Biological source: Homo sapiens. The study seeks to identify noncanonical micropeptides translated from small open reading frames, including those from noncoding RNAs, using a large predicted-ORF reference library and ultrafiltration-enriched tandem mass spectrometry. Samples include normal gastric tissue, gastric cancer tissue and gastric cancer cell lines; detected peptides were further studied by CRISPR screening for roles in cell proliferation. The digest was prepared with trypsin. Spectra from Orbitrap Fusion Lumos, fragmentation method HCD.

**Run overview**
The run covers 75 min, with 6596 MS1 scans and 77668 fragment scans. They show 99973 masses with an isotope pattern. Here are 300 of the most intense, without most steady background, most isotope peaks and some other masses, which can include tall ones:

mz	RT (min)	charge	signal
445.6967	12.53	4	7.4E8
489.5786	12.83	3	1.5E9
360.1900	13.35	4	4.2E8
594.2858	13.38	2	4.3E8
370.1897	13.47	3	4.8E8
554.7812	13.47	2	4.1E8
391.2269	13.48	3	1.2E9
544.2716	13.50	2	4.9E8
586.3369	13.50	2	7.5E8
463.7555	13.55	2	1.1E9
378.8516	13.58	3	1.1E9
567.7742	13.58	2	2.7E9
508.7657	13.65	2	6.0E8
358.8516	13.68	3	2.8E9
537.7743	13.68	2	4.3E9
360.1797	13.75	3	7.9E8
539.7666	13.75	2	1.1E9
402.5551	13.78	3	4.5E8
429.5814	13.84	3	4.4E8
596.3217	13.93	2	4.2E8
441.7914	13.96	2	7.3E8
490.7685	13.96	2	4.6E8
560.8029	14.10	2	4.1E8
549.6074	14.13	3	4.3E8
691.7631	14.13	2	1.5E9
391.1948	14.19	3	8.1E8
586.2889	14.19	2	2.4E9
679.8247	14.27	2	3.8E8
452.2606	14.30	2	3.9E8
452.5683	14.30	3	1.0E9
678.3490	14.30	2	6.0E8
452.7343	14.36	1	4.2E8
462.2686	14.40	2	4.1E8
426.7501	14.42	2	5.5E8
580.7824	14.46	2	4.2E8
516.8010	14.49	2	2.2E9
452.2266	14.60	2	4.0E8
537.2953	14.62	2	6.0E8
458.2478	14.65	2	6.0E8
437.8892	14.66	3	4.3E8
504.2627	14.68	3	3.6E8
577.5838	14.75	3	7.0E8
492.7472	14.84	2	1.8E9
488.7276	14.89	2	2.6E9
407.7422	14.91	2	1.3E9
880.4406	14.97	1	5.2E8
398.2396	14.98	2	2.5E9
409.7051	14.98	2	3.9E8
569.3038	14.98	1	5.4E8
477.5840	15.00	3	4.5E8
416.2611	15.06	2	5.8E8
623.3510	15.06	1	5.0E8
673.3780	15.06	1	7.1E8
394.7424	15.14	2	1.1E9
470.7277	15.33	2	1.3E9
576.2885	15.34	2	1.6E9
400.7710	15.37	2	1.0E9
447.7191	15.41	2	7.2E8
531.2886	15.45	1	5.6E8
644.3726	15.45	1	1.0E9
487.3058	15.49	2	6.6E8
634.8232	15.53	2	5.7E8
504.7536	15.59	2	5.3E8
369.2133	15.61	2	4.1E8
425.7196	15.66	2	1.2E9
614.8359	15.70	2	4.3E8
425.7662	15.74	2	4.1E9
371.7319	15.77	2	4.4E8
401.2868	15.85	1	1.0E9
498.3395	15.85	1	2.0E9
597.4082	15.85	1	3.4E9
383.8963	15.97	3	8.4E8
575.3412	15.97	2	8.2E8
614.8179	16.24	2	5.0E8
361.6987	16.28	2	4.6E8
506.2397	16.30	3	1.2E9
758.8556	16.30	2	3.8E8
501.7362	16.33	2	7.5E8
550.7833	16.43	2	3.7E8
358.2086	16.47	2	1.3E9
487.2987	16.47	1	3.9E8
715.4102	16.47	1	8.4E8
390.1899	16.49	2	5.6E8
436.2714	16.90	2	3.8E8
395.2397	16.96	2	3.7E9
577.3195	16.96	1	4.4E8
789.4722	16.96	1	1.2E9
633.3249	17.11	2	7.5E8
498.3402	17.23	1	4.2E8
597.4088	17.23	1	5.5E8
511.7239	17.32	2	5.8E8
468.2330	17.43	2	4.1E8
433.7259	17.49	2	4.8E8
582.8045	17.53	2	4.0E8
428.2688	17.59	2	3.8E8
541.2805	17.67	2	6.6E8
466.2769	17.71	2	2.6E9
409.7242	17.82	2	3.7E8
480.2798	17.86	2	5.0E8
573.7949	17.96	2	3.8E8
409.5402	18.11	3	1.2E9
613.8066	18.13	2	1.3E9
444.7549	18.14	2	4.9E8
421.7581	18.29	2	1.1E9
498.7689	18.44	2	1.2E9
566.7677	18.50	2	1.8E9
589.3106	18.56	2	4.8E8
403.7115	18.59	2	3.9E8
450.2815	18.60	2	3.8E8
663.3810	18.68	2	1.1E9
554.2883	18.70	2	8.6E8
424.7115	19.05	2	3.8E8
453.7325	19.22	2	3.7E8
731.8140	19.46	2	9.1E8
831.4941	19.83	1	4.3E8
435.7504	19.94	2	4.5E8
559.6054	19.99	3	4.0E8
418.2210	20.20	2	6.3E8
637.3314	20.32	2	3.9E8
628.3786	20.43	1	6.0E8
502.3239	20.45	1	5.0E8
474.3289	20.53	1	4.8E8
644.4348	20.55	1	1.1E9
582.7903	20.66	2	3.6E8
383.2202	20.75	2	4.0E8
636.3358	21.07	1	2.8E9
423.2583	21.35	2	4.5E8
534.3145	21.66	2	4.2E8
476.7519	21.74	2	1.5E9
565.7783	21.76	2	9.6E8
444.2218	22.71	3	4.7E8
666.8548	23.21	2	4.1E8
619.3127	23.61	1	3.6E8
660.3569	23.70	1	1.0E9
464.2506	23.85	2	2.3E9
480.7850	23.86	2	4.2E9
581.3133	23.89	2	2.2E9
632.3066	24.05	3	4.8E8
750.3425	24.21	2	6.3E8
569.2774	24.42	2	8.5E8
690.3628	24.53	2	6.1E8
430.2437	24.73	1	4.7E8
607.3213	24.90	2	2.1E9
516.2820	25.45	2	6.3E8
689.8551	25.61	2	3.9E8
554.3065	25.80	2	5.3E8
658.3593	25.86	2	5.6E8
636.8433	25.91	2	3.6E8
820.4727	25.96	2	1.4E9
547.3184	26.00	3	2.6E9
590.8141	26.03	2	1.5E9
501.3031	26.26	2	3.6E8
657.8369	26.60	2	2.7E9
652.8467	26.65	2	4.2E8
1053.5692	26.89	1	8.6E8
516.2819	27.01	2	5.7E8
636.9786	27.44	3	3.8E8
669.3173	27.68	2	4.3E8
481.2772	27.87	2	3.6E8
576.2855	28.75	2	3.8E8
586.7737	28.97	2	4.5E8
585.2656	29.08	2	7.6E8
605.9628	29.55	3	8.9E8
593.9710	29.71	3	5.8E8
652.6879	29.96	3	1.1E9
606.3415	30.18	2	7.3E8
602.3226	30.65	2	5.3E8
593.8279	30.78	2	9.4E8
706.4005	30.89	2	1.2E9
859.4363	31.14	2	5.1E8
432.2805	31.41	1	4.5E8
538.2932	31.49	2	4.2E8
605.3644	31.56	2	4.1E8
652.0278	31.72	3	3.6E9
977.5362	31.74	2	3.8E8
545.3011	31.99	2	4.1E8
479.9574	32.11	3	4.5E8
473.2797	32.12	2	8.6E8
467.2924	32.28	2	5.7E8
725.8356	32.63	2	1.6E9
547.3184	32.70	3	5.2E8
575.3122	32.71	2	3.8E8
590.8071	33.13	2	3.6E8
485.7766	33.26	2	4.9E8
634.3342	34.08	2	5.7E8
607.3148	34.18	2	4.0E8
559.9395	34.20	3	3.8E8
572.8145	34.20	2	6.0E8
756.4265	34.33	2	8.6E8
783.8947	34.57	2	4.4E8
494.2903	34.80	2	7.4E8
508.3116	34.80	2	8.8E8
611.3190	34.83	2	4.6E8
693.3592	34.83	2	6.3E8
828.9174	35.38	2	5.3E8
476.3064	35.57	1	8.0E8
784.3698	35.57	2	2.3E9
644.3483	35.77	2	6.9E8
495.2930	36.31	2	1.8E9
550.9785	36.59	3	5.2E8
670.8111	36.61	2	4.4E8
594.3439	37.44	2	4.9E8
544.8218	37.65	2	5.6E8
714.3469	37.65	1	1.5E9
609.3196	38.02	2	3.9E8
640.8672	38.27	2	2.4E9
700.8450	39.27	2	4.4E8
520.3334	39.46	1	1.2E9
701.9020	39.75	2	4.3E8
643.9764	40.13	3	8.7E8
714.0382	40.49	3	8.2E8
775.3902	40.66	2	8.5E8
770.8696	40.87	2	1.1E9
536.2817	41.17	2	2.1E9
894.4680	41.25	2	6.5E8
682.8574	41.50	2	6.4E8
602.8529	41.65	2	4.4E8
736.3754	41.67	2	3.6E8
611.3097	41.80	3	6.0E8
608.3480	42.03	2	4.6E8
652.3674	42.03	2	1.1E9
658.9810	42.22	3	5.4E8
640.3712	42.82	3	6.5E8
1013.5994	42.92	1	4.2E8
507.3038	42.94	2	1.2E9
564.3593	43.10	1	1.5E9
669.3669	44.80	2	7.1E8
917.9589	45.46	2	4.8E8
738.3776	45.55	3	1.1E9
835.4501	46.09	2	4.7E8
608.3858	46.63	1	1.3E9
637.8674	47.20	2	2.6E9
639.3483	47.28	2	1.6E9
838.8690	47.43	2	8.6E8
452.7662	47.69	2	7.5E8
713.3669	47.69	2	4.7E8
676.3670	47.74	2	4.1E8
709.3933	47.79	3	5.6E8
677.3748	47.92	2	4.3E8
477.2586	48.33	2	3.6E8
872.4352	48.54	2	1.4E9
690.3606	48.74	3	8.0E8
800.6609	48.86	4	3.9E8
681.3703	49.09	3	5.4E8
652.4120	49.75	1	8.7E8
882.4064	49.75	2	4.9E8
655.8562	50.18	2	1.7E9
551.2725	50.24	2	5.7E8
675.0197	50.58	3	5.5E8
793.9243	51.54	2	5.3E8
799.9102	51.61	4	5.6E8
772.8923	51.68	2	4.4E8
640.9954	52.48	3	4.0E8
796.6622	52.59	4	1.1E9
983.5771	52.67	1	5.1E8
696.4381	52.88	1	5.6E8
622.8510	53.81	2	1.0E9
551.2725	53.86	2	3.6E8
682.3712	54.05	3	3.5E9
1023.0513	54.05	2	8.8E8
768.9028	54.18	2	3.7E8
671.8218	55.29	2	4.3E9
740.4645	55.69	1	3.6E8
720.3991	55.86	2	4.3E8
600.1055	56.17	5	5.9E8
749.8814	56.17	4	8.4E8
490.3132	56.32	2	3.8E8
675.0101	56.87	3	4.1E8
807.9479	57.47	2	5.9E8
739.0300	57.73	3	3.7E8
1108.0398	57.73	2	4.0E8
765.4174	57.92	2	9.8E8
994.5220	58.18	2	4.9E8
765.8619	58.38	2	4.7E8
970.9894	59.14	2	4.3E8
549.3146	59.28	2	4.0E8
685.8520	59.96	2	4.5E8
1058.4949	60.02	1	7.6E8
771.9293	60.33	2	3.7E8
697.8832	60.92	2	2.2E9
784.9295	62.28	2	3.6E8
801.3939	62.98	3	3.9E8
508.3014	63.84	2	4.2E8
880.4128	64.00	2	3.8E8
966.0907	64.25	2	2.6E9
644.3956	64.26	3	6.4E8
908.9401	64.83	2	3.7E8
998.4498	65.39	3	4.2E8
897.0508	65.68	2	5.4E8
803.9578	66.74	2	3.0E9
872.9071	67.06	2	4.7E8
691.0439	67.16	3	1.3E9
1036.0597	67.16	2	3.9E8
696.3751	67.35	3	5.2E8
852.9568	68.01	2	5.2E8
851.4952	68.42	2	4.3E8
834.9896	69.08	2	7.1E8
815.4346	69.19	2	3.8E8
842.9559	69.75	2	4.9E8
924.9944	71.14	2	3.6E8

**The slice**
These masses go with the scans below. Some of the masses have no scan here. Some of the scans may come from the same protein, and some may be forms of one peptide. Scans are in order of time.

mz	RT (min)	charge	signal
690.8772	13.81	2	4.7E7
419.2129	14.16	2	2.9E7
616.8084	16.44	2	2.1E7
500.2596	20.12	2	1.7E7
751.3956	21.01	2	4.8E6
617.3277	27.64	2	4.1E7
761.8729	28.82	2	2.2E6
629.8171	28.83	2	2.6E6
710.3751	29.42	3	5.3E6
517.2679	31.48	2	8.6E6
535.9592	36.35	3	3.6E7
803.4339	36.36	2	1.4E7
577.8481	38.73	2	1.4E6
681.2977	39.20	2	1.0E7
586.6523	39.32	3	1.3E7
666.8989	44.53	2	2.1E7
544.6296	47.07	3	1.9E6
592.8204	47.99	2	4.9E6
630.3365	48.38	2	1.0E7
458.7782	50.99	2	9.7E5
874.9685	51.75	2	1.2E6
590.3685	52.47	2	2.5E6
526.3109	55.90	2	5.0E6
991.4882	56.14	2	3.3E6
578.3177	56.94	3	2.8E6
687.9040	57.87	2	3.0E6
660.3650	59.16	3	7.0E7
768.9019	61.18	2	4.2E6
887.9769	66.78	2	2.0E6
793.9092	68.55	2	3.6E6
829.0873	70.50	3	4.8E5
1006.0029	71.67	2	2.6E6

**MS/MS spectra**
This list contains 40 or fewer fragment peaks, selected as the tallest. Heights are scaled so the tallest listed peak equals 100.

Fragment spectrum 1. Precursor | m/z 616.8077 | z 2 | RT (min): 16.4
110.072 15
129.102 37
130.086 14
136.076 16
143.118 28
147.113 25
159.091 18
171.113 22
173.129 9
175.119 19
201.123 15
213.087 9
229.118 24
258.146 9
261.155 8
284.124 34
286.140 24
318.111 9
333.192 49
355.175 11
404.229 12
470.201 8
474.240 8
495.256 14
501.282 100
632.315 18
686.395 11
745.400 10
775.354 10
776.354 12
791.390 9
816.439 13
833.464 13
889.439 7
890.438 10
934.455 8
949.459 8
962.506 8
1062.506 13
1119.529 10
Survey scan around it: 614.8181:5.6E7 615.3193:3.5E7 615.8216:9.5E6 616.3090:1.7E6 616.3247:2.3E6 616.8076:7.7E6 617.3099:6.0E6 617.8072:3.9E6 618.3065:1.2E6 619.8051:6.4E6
Peak identities: y(1) (147.11), y(2) (261.16), y(4) (495.26), y(5) (632.32), y(6) (745.40), y(7) (816.44), y(8)++ (474.24), y(9) (1062.51), b(2) (171.11), b(3) (286.14), y(1)-H2O (129.10), y(1)-NH3 (130.09), a(2) (143.12), a(3) (258.15), internal-ADM (318.11), imm H (110.07), imm Y (136.08)
Best match: VADMALHYANK
Certainty: confident, 99%
Source protein: T-complex protein 1 subunit theta (CCT8, P50990)

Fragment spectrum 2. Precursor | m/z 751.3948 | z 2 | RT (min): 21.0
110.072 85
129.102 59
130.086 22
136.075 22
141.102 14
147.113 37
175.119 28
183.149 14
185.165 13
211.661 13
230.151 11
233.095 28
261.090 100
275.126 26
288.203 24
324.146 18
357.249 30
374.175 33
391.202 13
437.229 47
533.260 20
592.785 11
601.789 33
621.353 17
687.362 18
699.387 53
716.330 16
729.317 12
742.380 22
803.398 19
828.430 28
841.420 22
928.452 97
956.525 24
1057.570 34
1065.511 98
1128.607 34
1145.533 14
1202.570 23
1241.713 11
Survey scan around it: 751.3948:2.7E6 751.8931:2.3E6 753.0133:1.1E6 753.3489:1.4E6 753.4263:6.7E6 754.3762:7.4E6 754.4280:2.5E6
Peak identities: y(1) (147.11), y(3) (357.25), y(6) (699.39), y(7) (828.43), y(8) (956.53), y(9) (1057.57), y(10) (1128.61), y(11)++ (621.35), b(2) (261.09), b(3) (374.18), b(7) (803.40), b(10) (1145.53), y(1)-H2O (129.10), y(1)-NH3 (130.09), a(2) (233.10), parent-H2O++ (742.38), internal-TK (230.15)
Best match: MEIATKEPMNPIK
Certainty: confident, 99%
Source protein: Inorganic pyrophosphatase 2, mitochondrial (PPA2, Q9H2U2)
Likely also present: IWHHSFYNELR (2+), giving y(1) (175.12), y(2) (288.20), b(3) (437.23), y(6) (841.42), y(7) (928.45), y(8) (1065.51), y(9) (1202.57)

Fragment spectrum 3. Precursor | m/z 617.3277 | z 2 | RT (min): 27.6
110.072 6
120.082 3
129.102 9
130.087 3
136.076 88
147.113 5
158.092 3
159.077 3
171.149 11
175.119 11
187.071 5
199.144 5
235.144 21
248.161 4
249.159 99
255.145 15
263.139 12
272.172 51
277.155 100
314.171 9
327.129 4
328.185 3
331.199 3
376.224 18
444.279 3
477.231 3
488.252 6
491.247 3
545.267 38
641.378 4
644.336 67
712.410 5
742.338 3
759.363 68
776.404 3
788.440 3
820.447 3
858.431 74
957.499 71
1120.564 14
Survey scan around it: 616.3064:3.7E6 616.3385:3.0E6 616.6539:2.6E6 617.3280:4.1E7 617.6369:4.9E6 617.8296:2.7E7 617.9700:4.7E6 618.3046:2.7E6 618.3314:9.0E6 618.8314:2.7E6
Peak identities: y(1) (175.12), y(2) (272.17), y(4) (488.25), y(5) (545.27), y(6) (644.34), y(7) (759.36), y(8) (858.43), y(9) (957.50), y(10) (1120.56), b(2) (277.16), b(3) (376.22), y(1)-NH3 (158.09), y(2)-NH3 (255.15), y(7)-NH3 (742.34), a(2) (249.16), internal-VV-CO (171.15), internal-VV (199.14), internal-YV-CO (235.14), internal-YV (263.14), internal-VVD (314.17), internal-YVVD (477.23), imm Y (136.08)
Best match: IYVVDVGSEPR
Certainty: confident, 99%
Source protein: Methanethiol oxidase (SELENBP1, Q13228)

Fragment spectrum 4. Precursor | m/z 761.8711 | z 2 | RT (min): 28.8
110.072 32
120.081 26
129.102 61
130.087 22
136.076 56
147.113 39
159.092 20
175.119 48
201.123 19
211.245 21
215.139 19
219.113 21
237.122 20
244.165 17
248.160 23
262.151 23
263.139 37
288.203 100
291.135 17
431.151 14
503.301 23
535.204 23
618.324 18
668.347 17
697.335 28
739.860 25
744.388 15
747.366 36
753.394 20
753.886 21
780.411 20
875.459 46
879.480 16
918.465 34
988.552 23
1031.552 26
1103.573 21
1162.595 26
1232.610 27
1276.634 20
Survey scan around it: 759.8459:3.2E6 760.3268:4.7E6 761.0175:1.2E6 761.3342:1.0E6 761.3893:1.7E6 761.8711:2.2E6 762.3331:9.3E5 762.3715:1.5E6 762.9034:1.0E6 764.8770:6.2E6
Peak identities: y(1) (175.12), y(2) (262.15), y(5) (618.32), y(6) (747.37), y(7) (875.46), y(8) (988.55), y(9) (1103.57), y(10) (1232.61), b(2) (291.14), b(4) (535.20), a(2) (263.14), imm Y (136.08)
Best match: [Delta:H(2)C(2)]-TYEDIKENLESR
Certainty: leaning, 80%
Source protein: 3-mercaptopyruvate sulfurtransferase (MPST, P25325), if the peptide is right

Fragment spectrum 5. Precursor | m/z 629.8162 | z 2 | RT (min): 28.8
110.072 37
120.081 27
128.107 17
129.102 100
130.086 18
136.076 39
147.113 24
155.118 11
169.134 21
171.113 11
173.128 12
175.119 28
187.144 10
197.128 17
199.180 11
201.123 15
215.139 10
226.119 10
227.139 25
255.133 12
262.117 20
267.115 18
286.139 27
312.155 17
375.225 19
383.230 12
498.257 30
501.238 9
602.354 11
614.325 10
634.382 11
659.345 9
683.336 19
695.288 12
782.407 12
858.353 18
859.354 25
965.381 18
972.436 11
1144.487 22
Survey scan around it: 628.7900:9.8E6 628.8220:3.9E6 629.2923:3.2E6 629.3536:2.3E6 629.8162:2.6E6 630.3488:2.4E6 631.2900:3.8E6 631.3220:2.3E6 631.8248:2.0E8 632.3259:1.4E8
Peak identities: none made
Best match: none found

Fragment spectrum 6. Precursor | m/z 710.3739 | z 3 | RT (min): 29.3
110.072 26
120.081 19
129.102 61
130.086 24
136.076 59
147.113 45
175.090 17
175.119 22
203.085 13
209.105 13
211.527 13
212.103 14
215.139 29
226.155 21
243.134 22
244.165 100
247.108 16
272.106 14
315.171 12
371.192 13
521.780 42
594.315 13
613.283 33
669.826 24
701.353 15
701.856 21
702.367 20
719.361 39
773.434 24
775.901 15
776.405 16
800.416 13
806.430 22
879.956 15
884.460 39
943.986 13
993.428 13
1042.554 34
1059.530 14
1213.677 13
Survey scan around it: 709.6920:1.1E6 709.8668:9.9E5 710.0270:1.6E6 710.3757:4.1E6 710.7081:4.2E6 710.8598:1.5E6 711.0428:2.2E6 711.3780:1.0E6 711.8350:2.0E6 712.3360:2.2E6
Peak identities: y(1) (147.11), y(2) (244.17), y(14)++ (806.43), y(15)++ (879.96), y(16)++ (943.99), b(2) (243.13), b(3) (371.19), b(10)++ (613.28), b(11)++ (669.83), b(12)++ (719.36), b(13)++ (775.90), y(1)-H2O (129.10), y(1)-NH3 (130.09), y(2)-H2O (226.16), a(2) (215.14), imm H (110.07), imm F (120.08), imm Y (136.08), b(13)++ isotope (776.41)
Best match: IEQFHSRPDDIVIATYPK
Certainty: confident, 99%
Source protein: Sulfotransferase 1B1 (SULT1B1, O43704)

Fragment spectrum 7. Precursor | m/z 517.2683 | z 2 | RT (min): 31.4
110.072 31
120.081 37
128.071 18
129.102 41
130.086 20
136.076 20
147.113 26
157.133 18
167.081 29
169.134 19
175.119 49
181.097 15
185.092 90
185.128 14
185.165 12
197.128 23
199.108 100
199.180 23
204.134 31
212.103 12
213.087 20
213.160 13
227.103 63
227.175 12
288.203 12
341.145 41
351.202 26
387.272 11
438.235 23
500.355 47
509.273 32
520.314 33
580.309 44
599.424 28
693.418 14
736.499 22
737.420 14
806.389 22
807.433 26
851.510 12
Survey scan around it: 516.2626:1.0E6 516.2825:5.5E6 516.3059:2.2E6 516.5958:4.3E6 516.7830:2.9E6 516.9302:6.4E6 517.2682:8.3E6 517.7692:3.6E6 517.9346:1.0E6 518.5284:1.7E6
Peak identities: y(1) (147.11), y(2) (204.13), y(3) (351.20), y(4) (438.24), y(5) (509.27), y(6) (580.31), y(8) (807.43), b(2) (227.10), b(3) (341.15), y(1)-H2O (129.10), y(1)-NH3 (130.09), a(1) (128.07), a(2) (199.11), internal-LA-CO (157.13), internal-LA (185.13), imm F (120.08)
Best match: [Delta:H(2)C(2)]-EANLAASFGK
Certainty: fairly confident, 90%
Source protein: Dihydrolipoyl dehydrogenase, mitochondrial (DLD, P09622)

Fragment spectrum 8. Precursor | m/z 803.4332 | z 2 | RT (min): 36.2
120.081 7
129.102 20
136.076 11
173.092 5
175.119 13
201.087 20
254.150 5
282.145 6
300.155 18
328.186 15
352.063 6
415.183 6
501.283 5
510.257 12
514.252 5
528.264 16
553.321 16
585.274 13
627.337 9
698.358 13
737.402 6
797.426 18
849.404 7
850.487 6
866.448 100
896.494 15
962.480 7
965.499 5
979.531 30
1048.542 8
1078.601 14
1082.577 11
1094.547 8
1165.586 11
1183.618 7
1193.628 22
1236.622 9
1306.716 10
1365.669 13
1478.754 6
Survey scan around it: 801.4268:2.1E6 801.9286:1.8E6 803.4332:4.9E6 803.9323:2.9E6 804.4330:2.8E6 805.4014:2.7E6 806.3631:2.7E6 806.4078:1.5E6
Peak identities: y(1) (175.12), y(4) (553.32), y(7) (866.45), y(8) (979.53), y(9) (1078.60), y(10) (1193.63), y(11) (1306.72), b(2) (201.09), b(3) (300.16), b(5) (528.26), b(6) (627.34), b(3)-H2O (282.15), b(5)-H2O (510.26), a(2) (173.09), internal-VLD (328.19)
Best match: EAVLDVIPTDIHQR
Certainty: confident, 99%
Source protein: Fructose-1,6-bisphosphatase 1 (FBP1, P09467)

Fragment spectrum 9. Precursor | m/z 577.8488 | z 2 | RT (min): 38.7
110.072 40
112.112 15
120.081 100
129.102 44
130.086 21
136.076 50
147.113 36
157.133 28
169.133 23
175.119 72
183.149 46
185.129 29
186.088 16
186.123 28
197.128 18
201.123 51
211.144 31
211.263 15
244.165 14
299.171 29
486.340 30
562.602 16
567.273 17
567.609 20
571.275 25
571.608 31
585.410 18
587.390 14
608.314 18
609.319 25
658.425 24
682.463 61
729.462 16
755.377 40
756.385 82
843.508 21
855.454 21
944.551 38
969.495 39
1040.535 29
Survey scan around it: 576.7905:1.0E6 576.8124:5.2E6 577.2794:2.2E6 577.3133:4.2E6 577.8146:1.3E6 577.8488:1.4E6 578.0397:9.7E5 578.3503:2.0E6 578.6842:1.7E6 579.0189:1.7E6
Peak identities: y(1) (175.12), y(5) (587.39), y(6) (658.43), y(7) (729.46), y(8) (843.51), y(9) (944.55), b(2) (211.14), a(1) (112.11), a(2) (183.15)
Best match: [Delta:H(2)C(2)]-LATNAAVTVLR
Certainty: leaning, 80%
Source protein: T-complex protein 1 subunit theta (CCT8, P50990), if the peptide is right

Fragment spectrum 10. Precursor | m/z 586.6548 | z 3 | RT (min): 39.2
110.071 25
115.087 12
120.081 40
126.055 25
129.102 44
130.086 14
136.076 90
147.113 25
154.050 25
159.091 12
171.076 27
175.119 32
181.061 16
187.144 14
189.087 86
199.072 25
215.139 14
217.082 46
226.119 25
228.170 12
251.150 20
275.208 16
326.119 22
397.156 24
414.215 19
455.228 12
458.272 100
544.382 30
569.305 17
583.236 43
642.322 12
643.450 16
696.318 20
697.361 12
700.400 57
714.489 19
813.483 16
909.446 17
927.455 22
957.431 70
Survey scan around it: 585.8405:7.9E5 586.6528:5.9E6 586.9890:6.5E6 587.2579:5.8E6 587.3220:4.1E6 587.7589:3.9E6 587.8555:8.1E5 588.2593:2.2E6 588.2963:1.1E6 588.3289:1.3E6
Peak identities: y(1) (175.12), y(4) (458.27), y(6) (700.40), y(7) (813.48), b(2) (251.15), b(3) (414.22), b(5) (642.32), y(5)-H2O (569.31), b(8)-H2O (927.46), imm H (110.07), imm Y (136.08)
Best match: IHYLDTTTLIEPVSR
Certainty: confident, 99%
Source protein: Adapter molecule crk (CRK, P46108)

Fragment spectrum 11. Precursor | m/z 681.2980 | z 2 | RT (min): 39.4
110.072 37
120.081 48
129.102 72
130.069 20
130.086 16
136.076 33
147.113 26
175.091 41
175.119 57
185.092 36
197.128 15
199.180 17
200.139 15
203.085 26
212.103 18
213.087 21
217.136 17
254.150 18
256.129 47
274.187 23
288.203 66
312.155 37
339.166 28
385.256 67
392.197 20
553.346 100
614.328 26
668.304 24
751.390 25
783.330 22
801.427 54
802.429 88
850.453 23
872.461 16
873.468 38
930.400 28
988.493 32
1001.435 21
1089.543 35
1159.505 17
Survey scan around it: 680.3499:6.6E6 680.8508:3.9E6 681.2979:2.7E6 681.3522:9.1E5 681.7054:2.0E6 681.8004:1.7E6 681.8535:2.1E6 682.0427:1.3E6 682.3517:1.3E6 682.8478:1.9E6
Peak identities: y(1) (147.11), y(3) (392.20), y(5) (668.30), y(6) (783.33), y(7) (930.40), y(8) (1001.44), y(10) (1159.51), b(2) (203.09), y(1)-H2O (129.10), y(1)-NH3 (130.09), a(2) (175.09), imm F (120.08)
Best match: MAGTAFDFENMK
Certainty: confident, 99%
Source protein: Rab GDP dissociation inhibitor alpha (GDI1, P31150)

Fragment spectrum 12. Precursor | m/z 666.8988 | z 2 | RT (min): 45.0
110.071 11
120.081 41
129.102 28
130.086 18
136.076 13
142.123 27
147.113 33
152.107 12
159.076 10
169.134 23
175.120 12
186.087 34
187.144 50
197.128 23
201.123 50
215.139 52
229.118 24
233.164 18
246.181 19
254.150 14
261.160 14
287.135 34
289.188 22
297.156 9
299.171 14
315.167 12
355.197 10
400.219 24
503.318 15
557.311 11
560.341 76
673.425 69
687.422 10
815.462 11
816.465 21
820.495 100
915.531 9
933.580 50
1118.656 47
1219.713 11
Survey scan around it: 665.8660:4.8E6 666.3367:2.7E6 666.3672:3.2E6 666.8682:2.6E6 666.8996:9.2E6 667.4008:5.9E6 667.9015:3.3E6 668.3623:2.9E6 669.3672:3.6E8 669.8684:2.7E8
Peak identities: y(1) (147.11), y(2) (246.18), y(5) (503.32), y(6) (560.34), y(7) (673.43), y(8) (820.50), y(9) (933.58), y(11) (1118.66), y(12) (1219.71), b(2) (215.14), b(4) (400.22), y(1)-H2O (129.10), y(1)-NH3 (130.09), b(2)-H2O (197.13), b(3)-H2O (254.15), a(2) (187.14), internal-TG (159.08), internal-GQ (186.09), internal-SI (201.12), internal-LF-CO (233.16), internal-LF (261.16), internal-TGQ (287.14), internal-GQL (299.17), internal-LGGS (315.17), imm F (120.08)
Best match: LTGQLFLGGSIVK
Certainty: confident, 99%
Source protein: Methanethiol oxidase (SELENBP1, Q13228)

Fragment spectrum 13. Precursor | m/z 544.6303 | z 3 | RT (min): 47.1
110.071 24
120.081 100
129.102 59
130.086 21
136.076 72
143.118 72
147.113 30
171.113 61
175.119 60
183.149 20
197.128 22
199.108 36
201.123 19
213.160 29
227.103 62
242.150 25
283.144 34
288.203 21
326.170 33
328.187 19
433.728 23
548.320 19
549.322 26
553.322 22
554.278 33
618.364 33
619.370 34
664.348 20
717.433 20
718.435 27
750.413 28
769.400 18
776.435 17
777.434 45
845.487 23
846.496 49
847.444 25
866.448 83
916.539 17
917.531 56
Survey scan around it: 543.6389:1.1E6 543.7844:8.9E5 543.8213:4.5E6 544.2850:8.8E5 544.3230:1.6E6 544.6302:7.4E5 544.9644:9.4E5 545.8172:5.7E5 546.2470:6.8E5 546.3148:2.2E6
Compared with scan 8, the neutral mass is about 26.02 Da heavier. Recurring here: that scan's y(1), y(4) and y(7). Moved by the same mass: that scan's b(2) to 227.10, b(3) to 326.17, b(5) to 554.28.
Peak identities: y(1) (175.12), y(4) (553.32), y(6) (769.40), y(7) (866.45), y(7)++ (433.73), b(2) (227.10), b(3) (326.17), b(5) (554.28), a(2) (199.11), internal-VLD (328.19), imm H (110.07)
Best match: [Delta:H(2)C(2)]-EAVLDVIPTDIHQR
Certainty: fairly confident, 90%
Source protein: Fructose-1,6-bisphosphatase 1 (FBP1, P09467)

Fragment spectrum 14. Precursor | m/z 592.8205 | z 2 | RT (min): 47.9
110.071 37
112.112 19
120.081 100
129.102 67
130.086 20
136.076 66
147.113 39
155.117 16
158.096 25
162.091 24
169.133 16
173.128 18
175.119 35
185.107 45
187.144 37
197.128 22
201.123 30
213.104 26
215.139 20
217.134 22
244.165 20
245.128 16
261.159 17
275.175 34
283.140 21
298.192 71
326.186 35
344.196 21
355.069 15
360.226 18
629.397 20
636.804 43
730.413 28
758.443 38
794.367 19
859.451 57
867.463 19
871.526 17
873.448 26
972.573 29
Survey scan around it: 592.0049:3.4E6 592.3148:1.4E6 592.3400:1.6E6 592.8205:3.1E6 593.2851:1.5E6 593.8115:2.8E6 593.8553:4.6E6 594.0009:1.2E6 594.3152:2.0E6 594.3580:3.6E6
Peak identities: y(1) (147.11), y(4) (360.23), y(7) (730.41), y(8) (859.45), b(2) (326.19), y(1)-H2O (129.10), y(1)-NH3 (130.09), y(2)-NH3 (201.12), a(1) (112.11), a(2) (298.19)
Best match: [Delta:H(2)C(2)]-LWEEQLAAAK
Certainty: doubtful, 35%
Source protein: Glucosidase 2 subunit beta (PRKCSH, P14314), if the peptide is right

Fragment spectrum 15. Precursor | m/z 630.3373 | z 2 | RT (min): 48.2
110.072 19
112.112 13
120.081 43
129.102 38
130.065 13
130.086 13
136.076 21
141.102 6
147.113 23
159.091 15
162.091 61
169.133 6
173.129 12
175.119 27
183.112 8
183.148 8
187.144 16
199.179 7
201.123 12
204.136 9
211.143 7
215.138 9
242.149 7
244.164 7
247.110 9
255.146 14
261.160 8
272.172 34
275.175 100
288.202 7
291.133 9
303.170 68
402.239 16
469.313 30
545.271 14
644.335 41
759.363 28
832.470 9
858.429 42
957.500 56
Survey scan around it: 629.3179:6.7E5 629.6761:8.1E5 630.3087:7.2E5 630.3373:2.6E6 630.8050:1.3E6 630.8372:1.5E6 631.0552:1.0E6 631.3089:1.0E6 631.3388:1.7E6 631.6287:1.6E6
Relative to scan 3, this peptide measures about 26.02 Da heavier. The peaks in common include that scan's y(1), y(2), y(5), y(6), y(7), y(8) and y(9). Shifted by that mass: that scan's b(2) to 303.17, b(3) to 402.24.
Peak identities: y(1) (175.12), y(2) (272.17), y(5) (545.27), y(6) (644.34), y(7) (759.36), y(8) (858.43), y(9) (957.50), b(2) (303.17), b(3) (402.24), y(2)-NH3 (255.15), a(1) (112.11), a(2) (275.18), imm Y (136.08)
Best match: [Delta:H(2)C(2)]-IYVVDVGSEPR
Certainty: leaning, 80%
Source protein: Methanethiol oxidase (SELENBP1, Q13228), if the peptide is right

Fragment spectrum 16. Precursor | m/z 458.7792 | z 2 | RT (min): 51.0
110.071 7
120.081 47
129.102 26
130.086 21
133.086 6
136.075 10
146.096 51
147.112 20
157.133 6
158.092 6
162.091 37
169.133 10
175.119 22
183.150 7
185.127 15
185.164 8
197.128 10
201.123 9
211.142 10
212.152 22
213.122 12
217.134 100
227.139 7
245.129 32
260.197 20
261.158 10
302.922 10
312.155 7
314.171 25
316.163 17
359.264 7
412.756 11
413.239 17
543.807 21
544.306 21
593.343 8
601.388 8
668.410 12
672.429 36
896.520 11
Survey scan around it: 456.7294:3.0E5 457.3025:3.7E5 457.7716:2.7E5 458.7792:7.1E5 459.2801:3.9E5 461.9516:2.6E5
Peak identities: y(1) (147.11), y(2) (260.20), y(3) (359.26), y(5) (601.39), y(6) (672.43), b(2) (245.13), b(3) (316.16), y(1)-H2O (129.10), y(1)-NH3 (130.09), a(2) (217.13), internal-AL-CO (157.13), internal-AL (185.13), internal-ALE (314.17), internal-ALEV (413.24), imm F (120.08)
Best match: [Delta:H(2)C(2)]-AFALEVIK
Certainty: fairly confident, 85%
Source protein: Inorganic pyrophosphatase 2, mitochondrial (PPA2, Q9H2U2)

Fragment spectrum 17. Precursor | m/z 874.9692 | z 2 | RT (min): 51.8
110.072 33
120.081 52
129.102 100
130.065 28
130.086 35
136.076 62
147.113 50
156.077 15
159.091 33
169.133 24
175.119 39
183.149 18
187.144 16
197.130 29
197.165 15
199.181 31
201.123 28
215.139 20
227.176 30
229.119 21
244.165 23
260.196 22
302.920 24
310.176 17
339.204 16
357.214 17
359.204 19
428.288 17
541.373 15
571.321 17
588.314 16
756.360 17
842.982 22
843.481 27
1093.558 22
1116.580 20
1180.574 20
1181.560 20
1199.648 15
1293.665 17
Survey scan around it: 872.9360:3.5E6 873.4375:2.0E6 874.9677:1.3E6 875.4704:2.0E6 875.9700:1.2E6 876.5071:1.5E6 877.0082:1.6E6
Peak identities: y(1) (147.11), y(2) (260.20), y(9) (1093.56), y(10) (1180.57), y(11) (1293.67), b(3) (357.21), y(1)-H2O (129.10), y(1)-NH3 (130.09), y(10)-CH4SO (1116.58), b(3)-H2O (339.20)
Best match: KLDVLSNDLVM[Oxidation]NMLK
Certainty: leaning, 75%
Runners-up: KLDVLSNDLVMNM[Oxidation]LK (doubtful, 10%)
The peaks do not settle the modification site.
Source protein: Fructose-1,6-bisphosphatase 1 (FBP1, P09467)

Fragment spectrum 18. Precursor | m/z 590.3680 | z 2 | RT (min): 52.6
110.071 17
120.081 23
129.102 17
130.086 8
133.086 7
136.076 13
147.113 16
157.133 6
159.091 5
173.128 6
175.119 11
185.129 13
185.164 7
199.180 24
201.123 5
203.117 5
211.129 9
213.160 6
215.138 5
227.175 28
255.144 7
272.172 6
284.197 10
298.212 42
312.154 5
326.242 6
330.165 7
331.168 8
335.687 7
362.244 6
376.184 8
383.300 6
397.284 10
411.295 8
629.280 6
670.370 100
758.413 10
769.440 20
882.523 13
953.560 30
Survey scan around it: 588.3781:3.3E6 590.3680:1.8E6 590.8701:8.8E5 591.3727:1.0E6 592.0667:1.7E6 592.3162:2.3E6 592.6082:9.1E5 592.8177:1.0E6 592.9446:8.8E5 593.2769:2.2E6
Peak identities: y(1) (175.12), y(2) (272.17), y(6) (670.37), y(6)++ (335.69), y(7) (769.44), y(8) (882.52), y(9) (953.56), b(2) (227.18), b(3) (298.21), b(4) (411.30), y(2)-NH3 (255.14), a(2) (199.18), a(4) (383.30), internal-LA-CO (157.13), internal-LA (185.13), internal-LV-CO (185.16), internal-LV (213.16), internal-ALV (284.20), internal-LALV (397.28)
Best match: LLALVPMGIPR
Certainty: confident, 99%
Source protein: Cytochrome P450 2S1 (CYP2S1, Q96SQ9)

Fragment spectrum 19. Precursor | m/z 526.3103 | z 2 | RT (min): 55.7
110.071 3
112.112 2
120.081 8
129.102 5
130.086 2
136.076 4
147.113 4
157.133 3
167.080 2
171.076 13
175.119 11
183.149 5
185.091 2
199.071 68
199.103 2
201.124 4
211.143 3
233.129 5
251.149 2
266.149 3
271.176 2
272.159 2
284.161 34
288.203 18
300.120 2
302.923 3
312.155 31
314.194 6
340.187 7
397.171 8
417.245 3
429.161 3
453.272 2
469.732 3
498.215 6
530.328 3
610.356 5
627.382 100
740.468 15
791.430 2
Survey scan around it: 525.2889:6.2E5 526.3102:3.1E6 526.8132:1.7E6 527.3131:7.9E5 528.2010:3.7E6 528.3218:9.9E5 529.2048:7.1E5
Peak identities: y(1) (175.12), y(2) (288.20), y(3) (417.25), y(4) (530.33), y(5) (627.38), y(5)++ (314.19), y(6) (740.47), b(2) (199.07), b(3) (312.16), y(2)-NH3 (271.18), y(5)-NH3 (610.36), a(2) (171.08), a(3) (284.16), internal-IP-CO (183.15), internal-IP (211.14), internal-PLE (340.19), internal-IPLE (453.27)
Best match: [Delta:H(2)C(2)]-DGLIPLEIR
Certainty: fairly confident, 85%
Source protein: Methanethiol oxidase (SELENBP1, Q13228)

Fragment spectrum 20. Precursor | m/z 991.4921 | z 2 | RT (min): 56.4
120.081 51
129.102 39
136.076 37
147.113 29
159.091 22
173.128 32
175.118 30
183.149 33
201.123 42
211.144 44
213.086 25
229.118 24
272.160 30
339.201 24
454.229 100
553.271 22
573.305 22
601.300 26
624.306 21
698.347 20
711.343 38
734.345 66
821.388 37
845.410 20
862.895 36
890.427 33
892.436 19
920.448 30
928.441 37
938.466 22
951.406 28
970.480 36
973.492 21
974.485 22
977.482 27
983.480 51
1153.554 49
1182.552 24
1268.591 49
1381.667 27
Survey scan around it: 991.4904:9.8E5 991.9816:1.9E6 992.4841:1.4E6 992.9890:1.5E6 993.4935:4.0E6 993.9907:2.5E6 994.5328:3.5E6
Peak identities: y(1) (175.12), y(4) (553.27), y(5) (624.31), y(6) (711.34), y(8) (938.47), y(10) (1153.55), y(11) (1268.59), y(12) (1381.67), b(2) (211.14), b(3) (339.20), b(4) (454.23), b(5) (601.30), y(8)-H2O (920.45), a(2) (183.15), a(5) (573.31), internal-LS-CO (173.13), internal-LS (201.12), internal-LD (229.12), internal-LSA (272.16), imm F (120.08), imm Y (136.08)
Best match: [Delta:H(2)C(2)]-LAQDFLDSQNLSAYNTR
Certainty: fairly confident, 85%
Source protein: Dipeptidyl peptidase 3 (DPP3, Q9NY33)

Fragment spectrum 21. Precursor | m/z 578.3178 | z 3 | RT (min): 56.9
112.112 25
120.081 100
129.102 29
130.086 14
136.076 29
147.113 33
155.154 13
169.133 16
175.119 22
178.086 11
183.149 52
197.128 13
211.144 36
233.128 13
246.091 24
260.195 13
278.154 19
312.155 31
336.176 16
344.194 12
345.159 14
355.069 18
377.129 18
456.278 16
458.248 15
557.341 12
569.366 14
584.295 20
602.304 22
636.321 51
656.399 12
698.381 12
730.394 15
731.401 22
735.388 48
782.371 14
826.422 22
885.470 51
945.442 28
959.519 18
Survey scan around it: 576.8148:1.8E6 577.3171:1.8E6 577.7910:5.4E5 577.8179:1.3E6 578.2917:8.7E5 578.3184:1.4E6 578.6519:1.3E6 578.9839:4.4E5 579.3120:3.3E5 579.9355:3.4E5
Peak identities: y(1) (147.11), y(2) (260.20), y(5) (636.32), y(6) (735.39), b(4) (456.28), b(5) (569.37), b(6) (656.40), b(8) (885.47), y(1)-H2O (129.10), y(1)-NH3 (130.09), internal-VMN (345.16), internal-MNM (377.13)
Best match: KLDVLSNDLVMNMLK
Certainty: confident, 99%
Source protein: Fructose-1,6-bisphosphatase 1 (FBP1, P09467)

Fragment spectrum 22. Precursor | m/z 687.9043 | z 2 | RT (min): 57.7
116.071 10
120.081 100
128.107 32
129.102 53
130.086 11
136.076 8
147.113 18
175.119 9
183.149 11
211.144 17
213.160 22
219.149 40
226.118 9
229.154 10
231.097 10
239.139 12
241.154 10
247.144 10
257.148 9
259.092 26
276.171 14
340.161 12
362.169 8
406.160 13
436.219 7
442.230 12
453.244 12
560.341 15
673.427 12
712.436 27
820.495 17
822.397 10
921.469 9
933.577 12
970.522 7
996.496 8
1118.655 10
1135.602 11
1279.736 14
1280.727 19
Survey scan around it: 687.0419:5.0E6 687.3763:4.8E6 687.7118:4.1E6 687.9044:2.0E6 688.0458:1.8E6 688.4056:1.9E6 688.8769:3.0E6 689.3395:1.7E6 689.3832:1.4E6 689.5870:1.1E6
Against scan 12, the neutral mass is about 42.01 Da heavier. The peaks in common include that scan's y(1), y(6), y(7), y(8), y(9) and y(11). Shifted by that mass: scan 12's b(2) to 257.15, b(4) to 442.23.
Peak identities: y(1) (147.11), y(6) (560.34), y(7) (673.43), y(8) (820.50), y(9) (933.58), y(11) (1118.66), b(2) (257.15), b(4) (442.23), y(1)-H2O (129.10), y(1)-NH3 (130.09), b(2)-H2O (239.14), a(1) (128.11), a(2) (229.15), imm F (120.08)
Best match: [Acetyl]-LTGQLFLGGSIVK
Certainty: fairly confident, 85%
Source protein: Methanethiol oxidase (SELENBP1, Q13228)

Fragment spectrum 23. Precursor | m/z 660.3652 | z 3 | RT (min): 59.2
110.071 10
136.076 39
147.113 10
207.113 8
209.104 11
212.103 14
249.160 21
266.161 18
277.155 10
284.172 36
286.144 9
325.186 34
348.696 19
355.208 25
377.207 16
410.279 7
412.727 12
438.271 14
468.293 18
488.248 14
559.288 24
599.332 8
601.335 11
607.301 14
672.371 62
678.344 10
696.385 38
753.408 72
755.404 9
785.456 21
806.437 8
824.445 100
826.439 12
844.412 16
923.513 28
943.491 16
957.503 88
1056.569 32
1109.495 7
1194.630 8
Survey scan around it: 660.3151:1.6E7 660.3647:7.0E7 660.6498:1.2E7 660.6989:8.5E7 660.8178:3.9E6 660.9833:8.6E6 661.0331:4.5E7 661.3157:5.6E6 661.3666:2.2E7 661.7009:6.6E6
Peak identities: y(1) (147.11), y(2) (284.17), y(3) (355.21), y(4) (468.29), y(5) (599.33), y(6) (696.39), y(6)++ (348.70), y(7) (753.41), y(7)++ (377.21), y(8) (824.45), y(8)++ (412.73), y(9) (923.51), y(12) (1194.63), b(3) (325.19), b(4) (438.27), b(5) (601.34), b(6) (672.37), b(7) (785.46), b(9) (957.50), b(10) (1056.57), y(2)-H2O (266.16), a(4) (410.28), internal-AH (209.10), internal-PN (212.10), internal-IY-CO (249.16), internal-IY (277.16), internal-PNIY (488.25), internal-PNIYA (559.29), imm H (110.07), imm Y (136.08)
Best match: IPNIYAIGDVVAGPMLAHK
Certainty: fairly confident, 95%
Source protein: Dihydrolipoyl dehydrogenase, mitochondrial (DLD, P09622)

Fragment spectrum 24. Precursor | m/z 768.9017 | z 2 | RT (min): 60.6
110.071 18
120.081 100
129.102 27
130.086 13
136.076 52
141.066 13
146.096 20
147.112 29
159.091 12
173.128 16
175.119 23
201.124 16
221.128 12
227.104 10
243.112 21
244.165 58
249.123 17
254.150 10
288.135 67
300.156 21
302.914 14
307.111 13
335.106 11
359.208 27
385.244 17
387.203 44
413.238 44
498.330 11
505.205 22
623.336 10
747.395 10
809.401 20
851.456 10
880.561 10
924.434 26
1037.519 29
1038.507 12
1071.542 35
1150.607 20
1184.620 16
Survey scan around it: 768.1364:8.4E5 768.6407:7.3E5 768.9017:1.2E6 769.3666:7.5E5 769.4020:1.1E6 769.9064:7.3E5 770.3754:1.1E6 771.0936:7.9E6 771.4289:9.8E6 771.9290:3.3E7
Peak identities: y(1) (147.11), y(5) (623.34), y(7) (809.40), y(8) (924.43), y(9) (1037.52), y(10) (1150.61), b(2) (141.07), b(3) (288.14), b(4) (387.20), y(1)-H2O (129.10), y(1)-NH3 (130.09), a(4) (359.21), imm F (120.08)
Best match: [Delta:H(2)C(2)]-GGFVLLDGETFEVK
Certainty: fairly confident, 85%
Source protein: Methanethiol oxidase (SELENBP1, Q13228)

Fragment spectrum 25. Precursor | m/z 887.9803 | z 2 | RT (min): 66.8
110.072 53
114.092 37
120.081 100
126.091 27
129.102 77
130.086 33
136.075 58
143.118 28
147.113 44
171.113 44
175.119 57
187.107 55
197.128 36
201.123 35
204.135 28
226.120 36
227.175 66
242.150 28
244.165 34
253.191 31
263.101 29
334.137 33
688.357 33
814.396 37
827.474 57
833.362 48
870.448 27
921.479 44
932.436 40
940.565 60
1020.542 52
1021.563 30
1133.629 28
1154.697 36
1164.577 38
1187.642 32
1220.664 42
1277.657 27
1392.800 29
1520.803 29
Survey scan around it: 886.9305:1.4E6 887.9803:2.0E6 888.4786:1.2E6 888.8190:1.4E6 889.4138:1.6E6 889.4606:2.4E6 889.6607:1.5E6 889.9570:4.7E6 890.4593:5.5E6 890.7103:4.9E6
Peak identities: none made
Best match: unidentified

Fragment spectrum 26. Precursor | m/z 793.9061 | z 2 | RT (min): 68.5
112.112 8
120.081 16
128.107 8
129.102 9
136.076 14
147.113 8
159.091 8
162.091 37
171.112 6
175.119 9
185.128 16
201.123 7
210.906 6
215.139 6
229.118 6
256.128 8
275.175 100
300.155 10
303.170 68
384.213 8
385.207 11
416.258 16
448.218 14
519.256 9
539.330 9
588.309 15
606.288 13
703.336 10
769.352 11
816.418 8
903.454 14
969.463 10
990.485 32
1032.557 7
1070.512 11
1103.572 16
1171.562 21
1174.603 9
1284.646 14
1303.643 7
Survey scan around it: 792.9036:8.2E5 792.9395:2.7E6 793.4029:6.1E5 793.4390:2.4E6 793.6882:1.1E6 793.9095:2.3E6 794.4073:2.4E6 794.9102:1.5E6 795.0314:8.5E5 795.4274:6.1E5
Peak identities: y(1) (147.11), y(3) (448.22), y(4) (519.26), y(5) (606.29), y(6) (769.35), y(8) (969.46), y(9) (1070.51), y(10) (1171.56), y(11) (1284.65), b(2) (303.17), b(3) (416.26), y(1)-H2O (129.10), a(1) (112.11), a(2) (275.18), internal-SL (201.12), internal-IT (215.14), imm Y (136.08), imm W (159.09)
Best match: [Delta:H(2)C(2)]-LYITTSLYSAWDK
Certainty: fairly confident, 85%
Source protein: Methanethiol oxidase (SELENBP1, Q13228)

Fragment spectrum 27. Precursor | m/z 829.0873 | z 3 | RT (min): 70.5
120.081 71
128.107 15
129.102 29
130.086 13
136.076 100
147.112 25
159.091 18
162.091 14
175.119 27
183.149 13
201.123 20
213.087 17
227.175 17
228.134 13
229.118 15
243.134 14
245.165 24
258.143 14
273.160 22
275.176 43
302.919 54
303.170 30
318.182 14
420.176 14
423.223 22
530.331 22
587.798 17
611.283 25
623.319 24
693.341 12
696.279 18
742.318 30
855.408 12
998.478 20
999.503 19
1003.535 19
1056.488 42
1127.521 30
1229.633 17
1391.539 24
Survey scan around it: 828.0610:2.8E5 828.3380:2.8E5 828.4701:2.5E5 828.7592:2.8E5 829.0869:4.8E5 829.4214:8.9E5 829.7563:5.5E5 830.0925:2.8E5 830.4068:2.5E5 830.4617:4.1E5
Peak identities: y(1) (147.11), y(3) (423.22), y(5) (611.28), y(6) (742.32), y(7) (855.41), y(9) (1056.49), y(10) (1127.52), b(2) (303.17), b(4) (530.33), b(10)++ (587.80), b(11)++ (623.32), y(1)-H2O (129.10), y(1)-NH3 (130.09), y(2)-H2O (258.14), a(2) (275.18), internal-NL (228.13), imm F (120.08), imm Y (136.08)
Best match: [Delta:H(2)C(2)]-IYKVPSTETEALASNLMGMFEK
Certainty: leaning, 80%
Source protein: Rab GDP dissociation inhibitor alpha (GDI1, P31150), if the peptide is right

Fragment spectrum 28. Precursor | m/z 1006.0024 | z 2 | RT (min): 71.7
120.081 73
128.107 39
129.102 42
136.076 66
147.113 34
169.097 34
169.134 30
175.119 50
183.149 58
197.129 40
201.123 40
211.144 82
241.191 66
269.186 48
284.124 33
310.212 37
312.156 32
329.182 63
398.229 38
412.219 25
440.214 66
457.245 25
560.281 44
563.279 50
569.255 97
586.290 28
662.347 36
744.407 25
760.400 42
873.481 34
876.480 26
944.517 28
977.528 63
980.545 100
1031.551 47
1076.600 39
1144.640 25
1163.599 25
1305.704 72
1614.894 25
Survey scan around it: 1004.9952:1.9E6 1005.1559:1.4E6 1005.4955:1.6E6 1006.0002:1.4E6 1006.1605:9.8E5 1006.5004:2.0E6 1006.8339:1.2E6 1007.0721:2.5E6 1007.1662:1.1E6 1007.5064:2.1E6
Peak identities: y(1) (147.11), y(3) (457.25), y(4) (586.29), y(8) (980.55), b(2) (197.13), b(3) (312.16), b(4) (440.21), b(5) (569.26), y(1)-H2O (129.10), y(9)-NH3 (1076.60), a(2) (169.13), a(4) (412.22), imm F (120.08), imm Y (136.08)
Best match: [Delta:H(2)C(2)]-IGDQEFDSLPALLEFYK
Certainty: fairly confident, 90%
Source protein: Adapter molecule crk (CRK, P46108)

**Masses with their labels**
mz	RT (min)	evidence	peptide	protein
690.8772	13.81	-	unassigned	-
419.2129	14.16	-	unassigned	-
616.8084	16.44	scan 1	VADMALHYANK	CCT8
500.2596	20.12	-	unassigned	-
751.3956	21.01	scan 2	MEIATKEPMNPIK	PPA2
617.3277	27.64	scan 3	IYVVDVGSEPR	SELENBP1
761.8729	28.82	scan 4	[Delta:H(2)C(2)]-TYEDIKENLESR (uncertain)	MPST, if the peptide is right
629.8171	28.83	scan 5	unassigned	-
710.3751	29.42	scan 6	IEQFHSRPDDIVIATYPK	SULT1B1
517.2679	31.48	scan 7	[Delta:H(2)C(2)]-EANLAASFGK	DLD
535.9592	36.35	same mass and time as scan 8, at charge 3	EAVLDVIPTDIHQR	FBP1
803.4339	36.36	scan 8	EAVLDVIPTDIHQR	FBP1
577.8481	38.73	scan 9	[Delta:H(2)C(2)]-LATNAAVTVLR (uncertain)	CCT8, if the peptide is right
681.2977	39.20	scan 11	MAGTAFDFENMK	GDI1
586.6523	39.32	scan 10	IHYLDTTTLIEPVSR	CRK
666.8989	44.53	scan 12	LTGQLFLGGSIVK	SELENBP1
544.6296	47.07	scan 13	[Delta:H(2)C(2)]-EAVLDVIPTDIHQR	FBP1
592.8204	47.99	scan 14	[Delta:H(2)C(2)]-LWEEQLAAAK (only a guess)	PRKCSH, if the peptide is right
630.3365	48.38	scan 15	[Delta:H(2)C(2)]-IYVVDVGSEPR (uncertain)	SELENBP1, if the peptide is right
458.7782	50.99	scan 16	[Delta:H(2)C(2)]-AFALEVIK	PPA2
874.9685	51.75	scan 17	KLDVLSNDLVM[Oxidation]NMLK (site uncertain)	FBP1
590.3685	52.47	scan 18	LLALVPMGIPR	CYP2S1
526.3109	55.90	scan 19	[Delta:H(2)C(2)]-DGLIPLEIR	SELENBP1
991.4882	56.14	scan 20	[Delta:H(2)C(2)]-LAQDFLDSQNLSAYNTR	DPP3
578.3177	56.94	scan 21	KLDVLSNDLVMNMLK	FBP1
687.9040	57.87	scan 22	[Acetyl]-LTGQLFLGGSIVK	SELENBP1
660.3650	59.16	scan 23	IPNIYAIGDVVAGPMLAHK	DLD
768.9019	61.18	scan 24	[Delta:H(2)C(2)]-GGFVLLDGETFEVK	SELENBP1
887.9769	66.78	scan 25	unassigned	-
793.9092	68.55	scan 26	[Delta:H(2)C(2)]-LYITTSLYSAWDK	SELENBP1
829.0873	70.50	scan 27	[Delta:H(2)C(2)]-IYKVPSTETEALASNLMGMFEK (uncertain)	GDI1, if the peptide is right
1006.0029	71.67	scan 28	[Delta:H(2)C(2)]-IGDQEFDSLPALLEFYK	CRK

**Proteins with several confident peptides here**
- Scans 2 and 16: 2 peptides of Inorganic pyrophosphatase 2, mitochondrial (PPA2, Q9H2U2). These scans cover residues 106-118 and 262-269 of its 334 residues.
- Scans 3, 12, 19, 22, 24 and 26: 5 peptides of Methanethiol oxidase (SELENBP1, Q13228). These scans cover residues 104-114, 161-174, 246-254, 345-357 and 399-411 of its 472 residues. Scan 15 may belong here too.
- Scans 7 and 23: 2 peptides of Dihydrolipoyl dehydrogenase, mitochondrial (DLD, P09622). These scans cover residues 347-365 and 496-505 of its 509 residues.
- Scans 8, 13, 17 and 21: 2 peptides of Fructose-1,6-bisphosphatase 1 (FBP1, P09467). These scans cover residues 73-87 and 301-314 of its 338 residues.
- Scans 10 and 28: 2 peptides of Adapter molecule crk (CRK, P46108). These scans cover residues 89-120 of its 304 residues.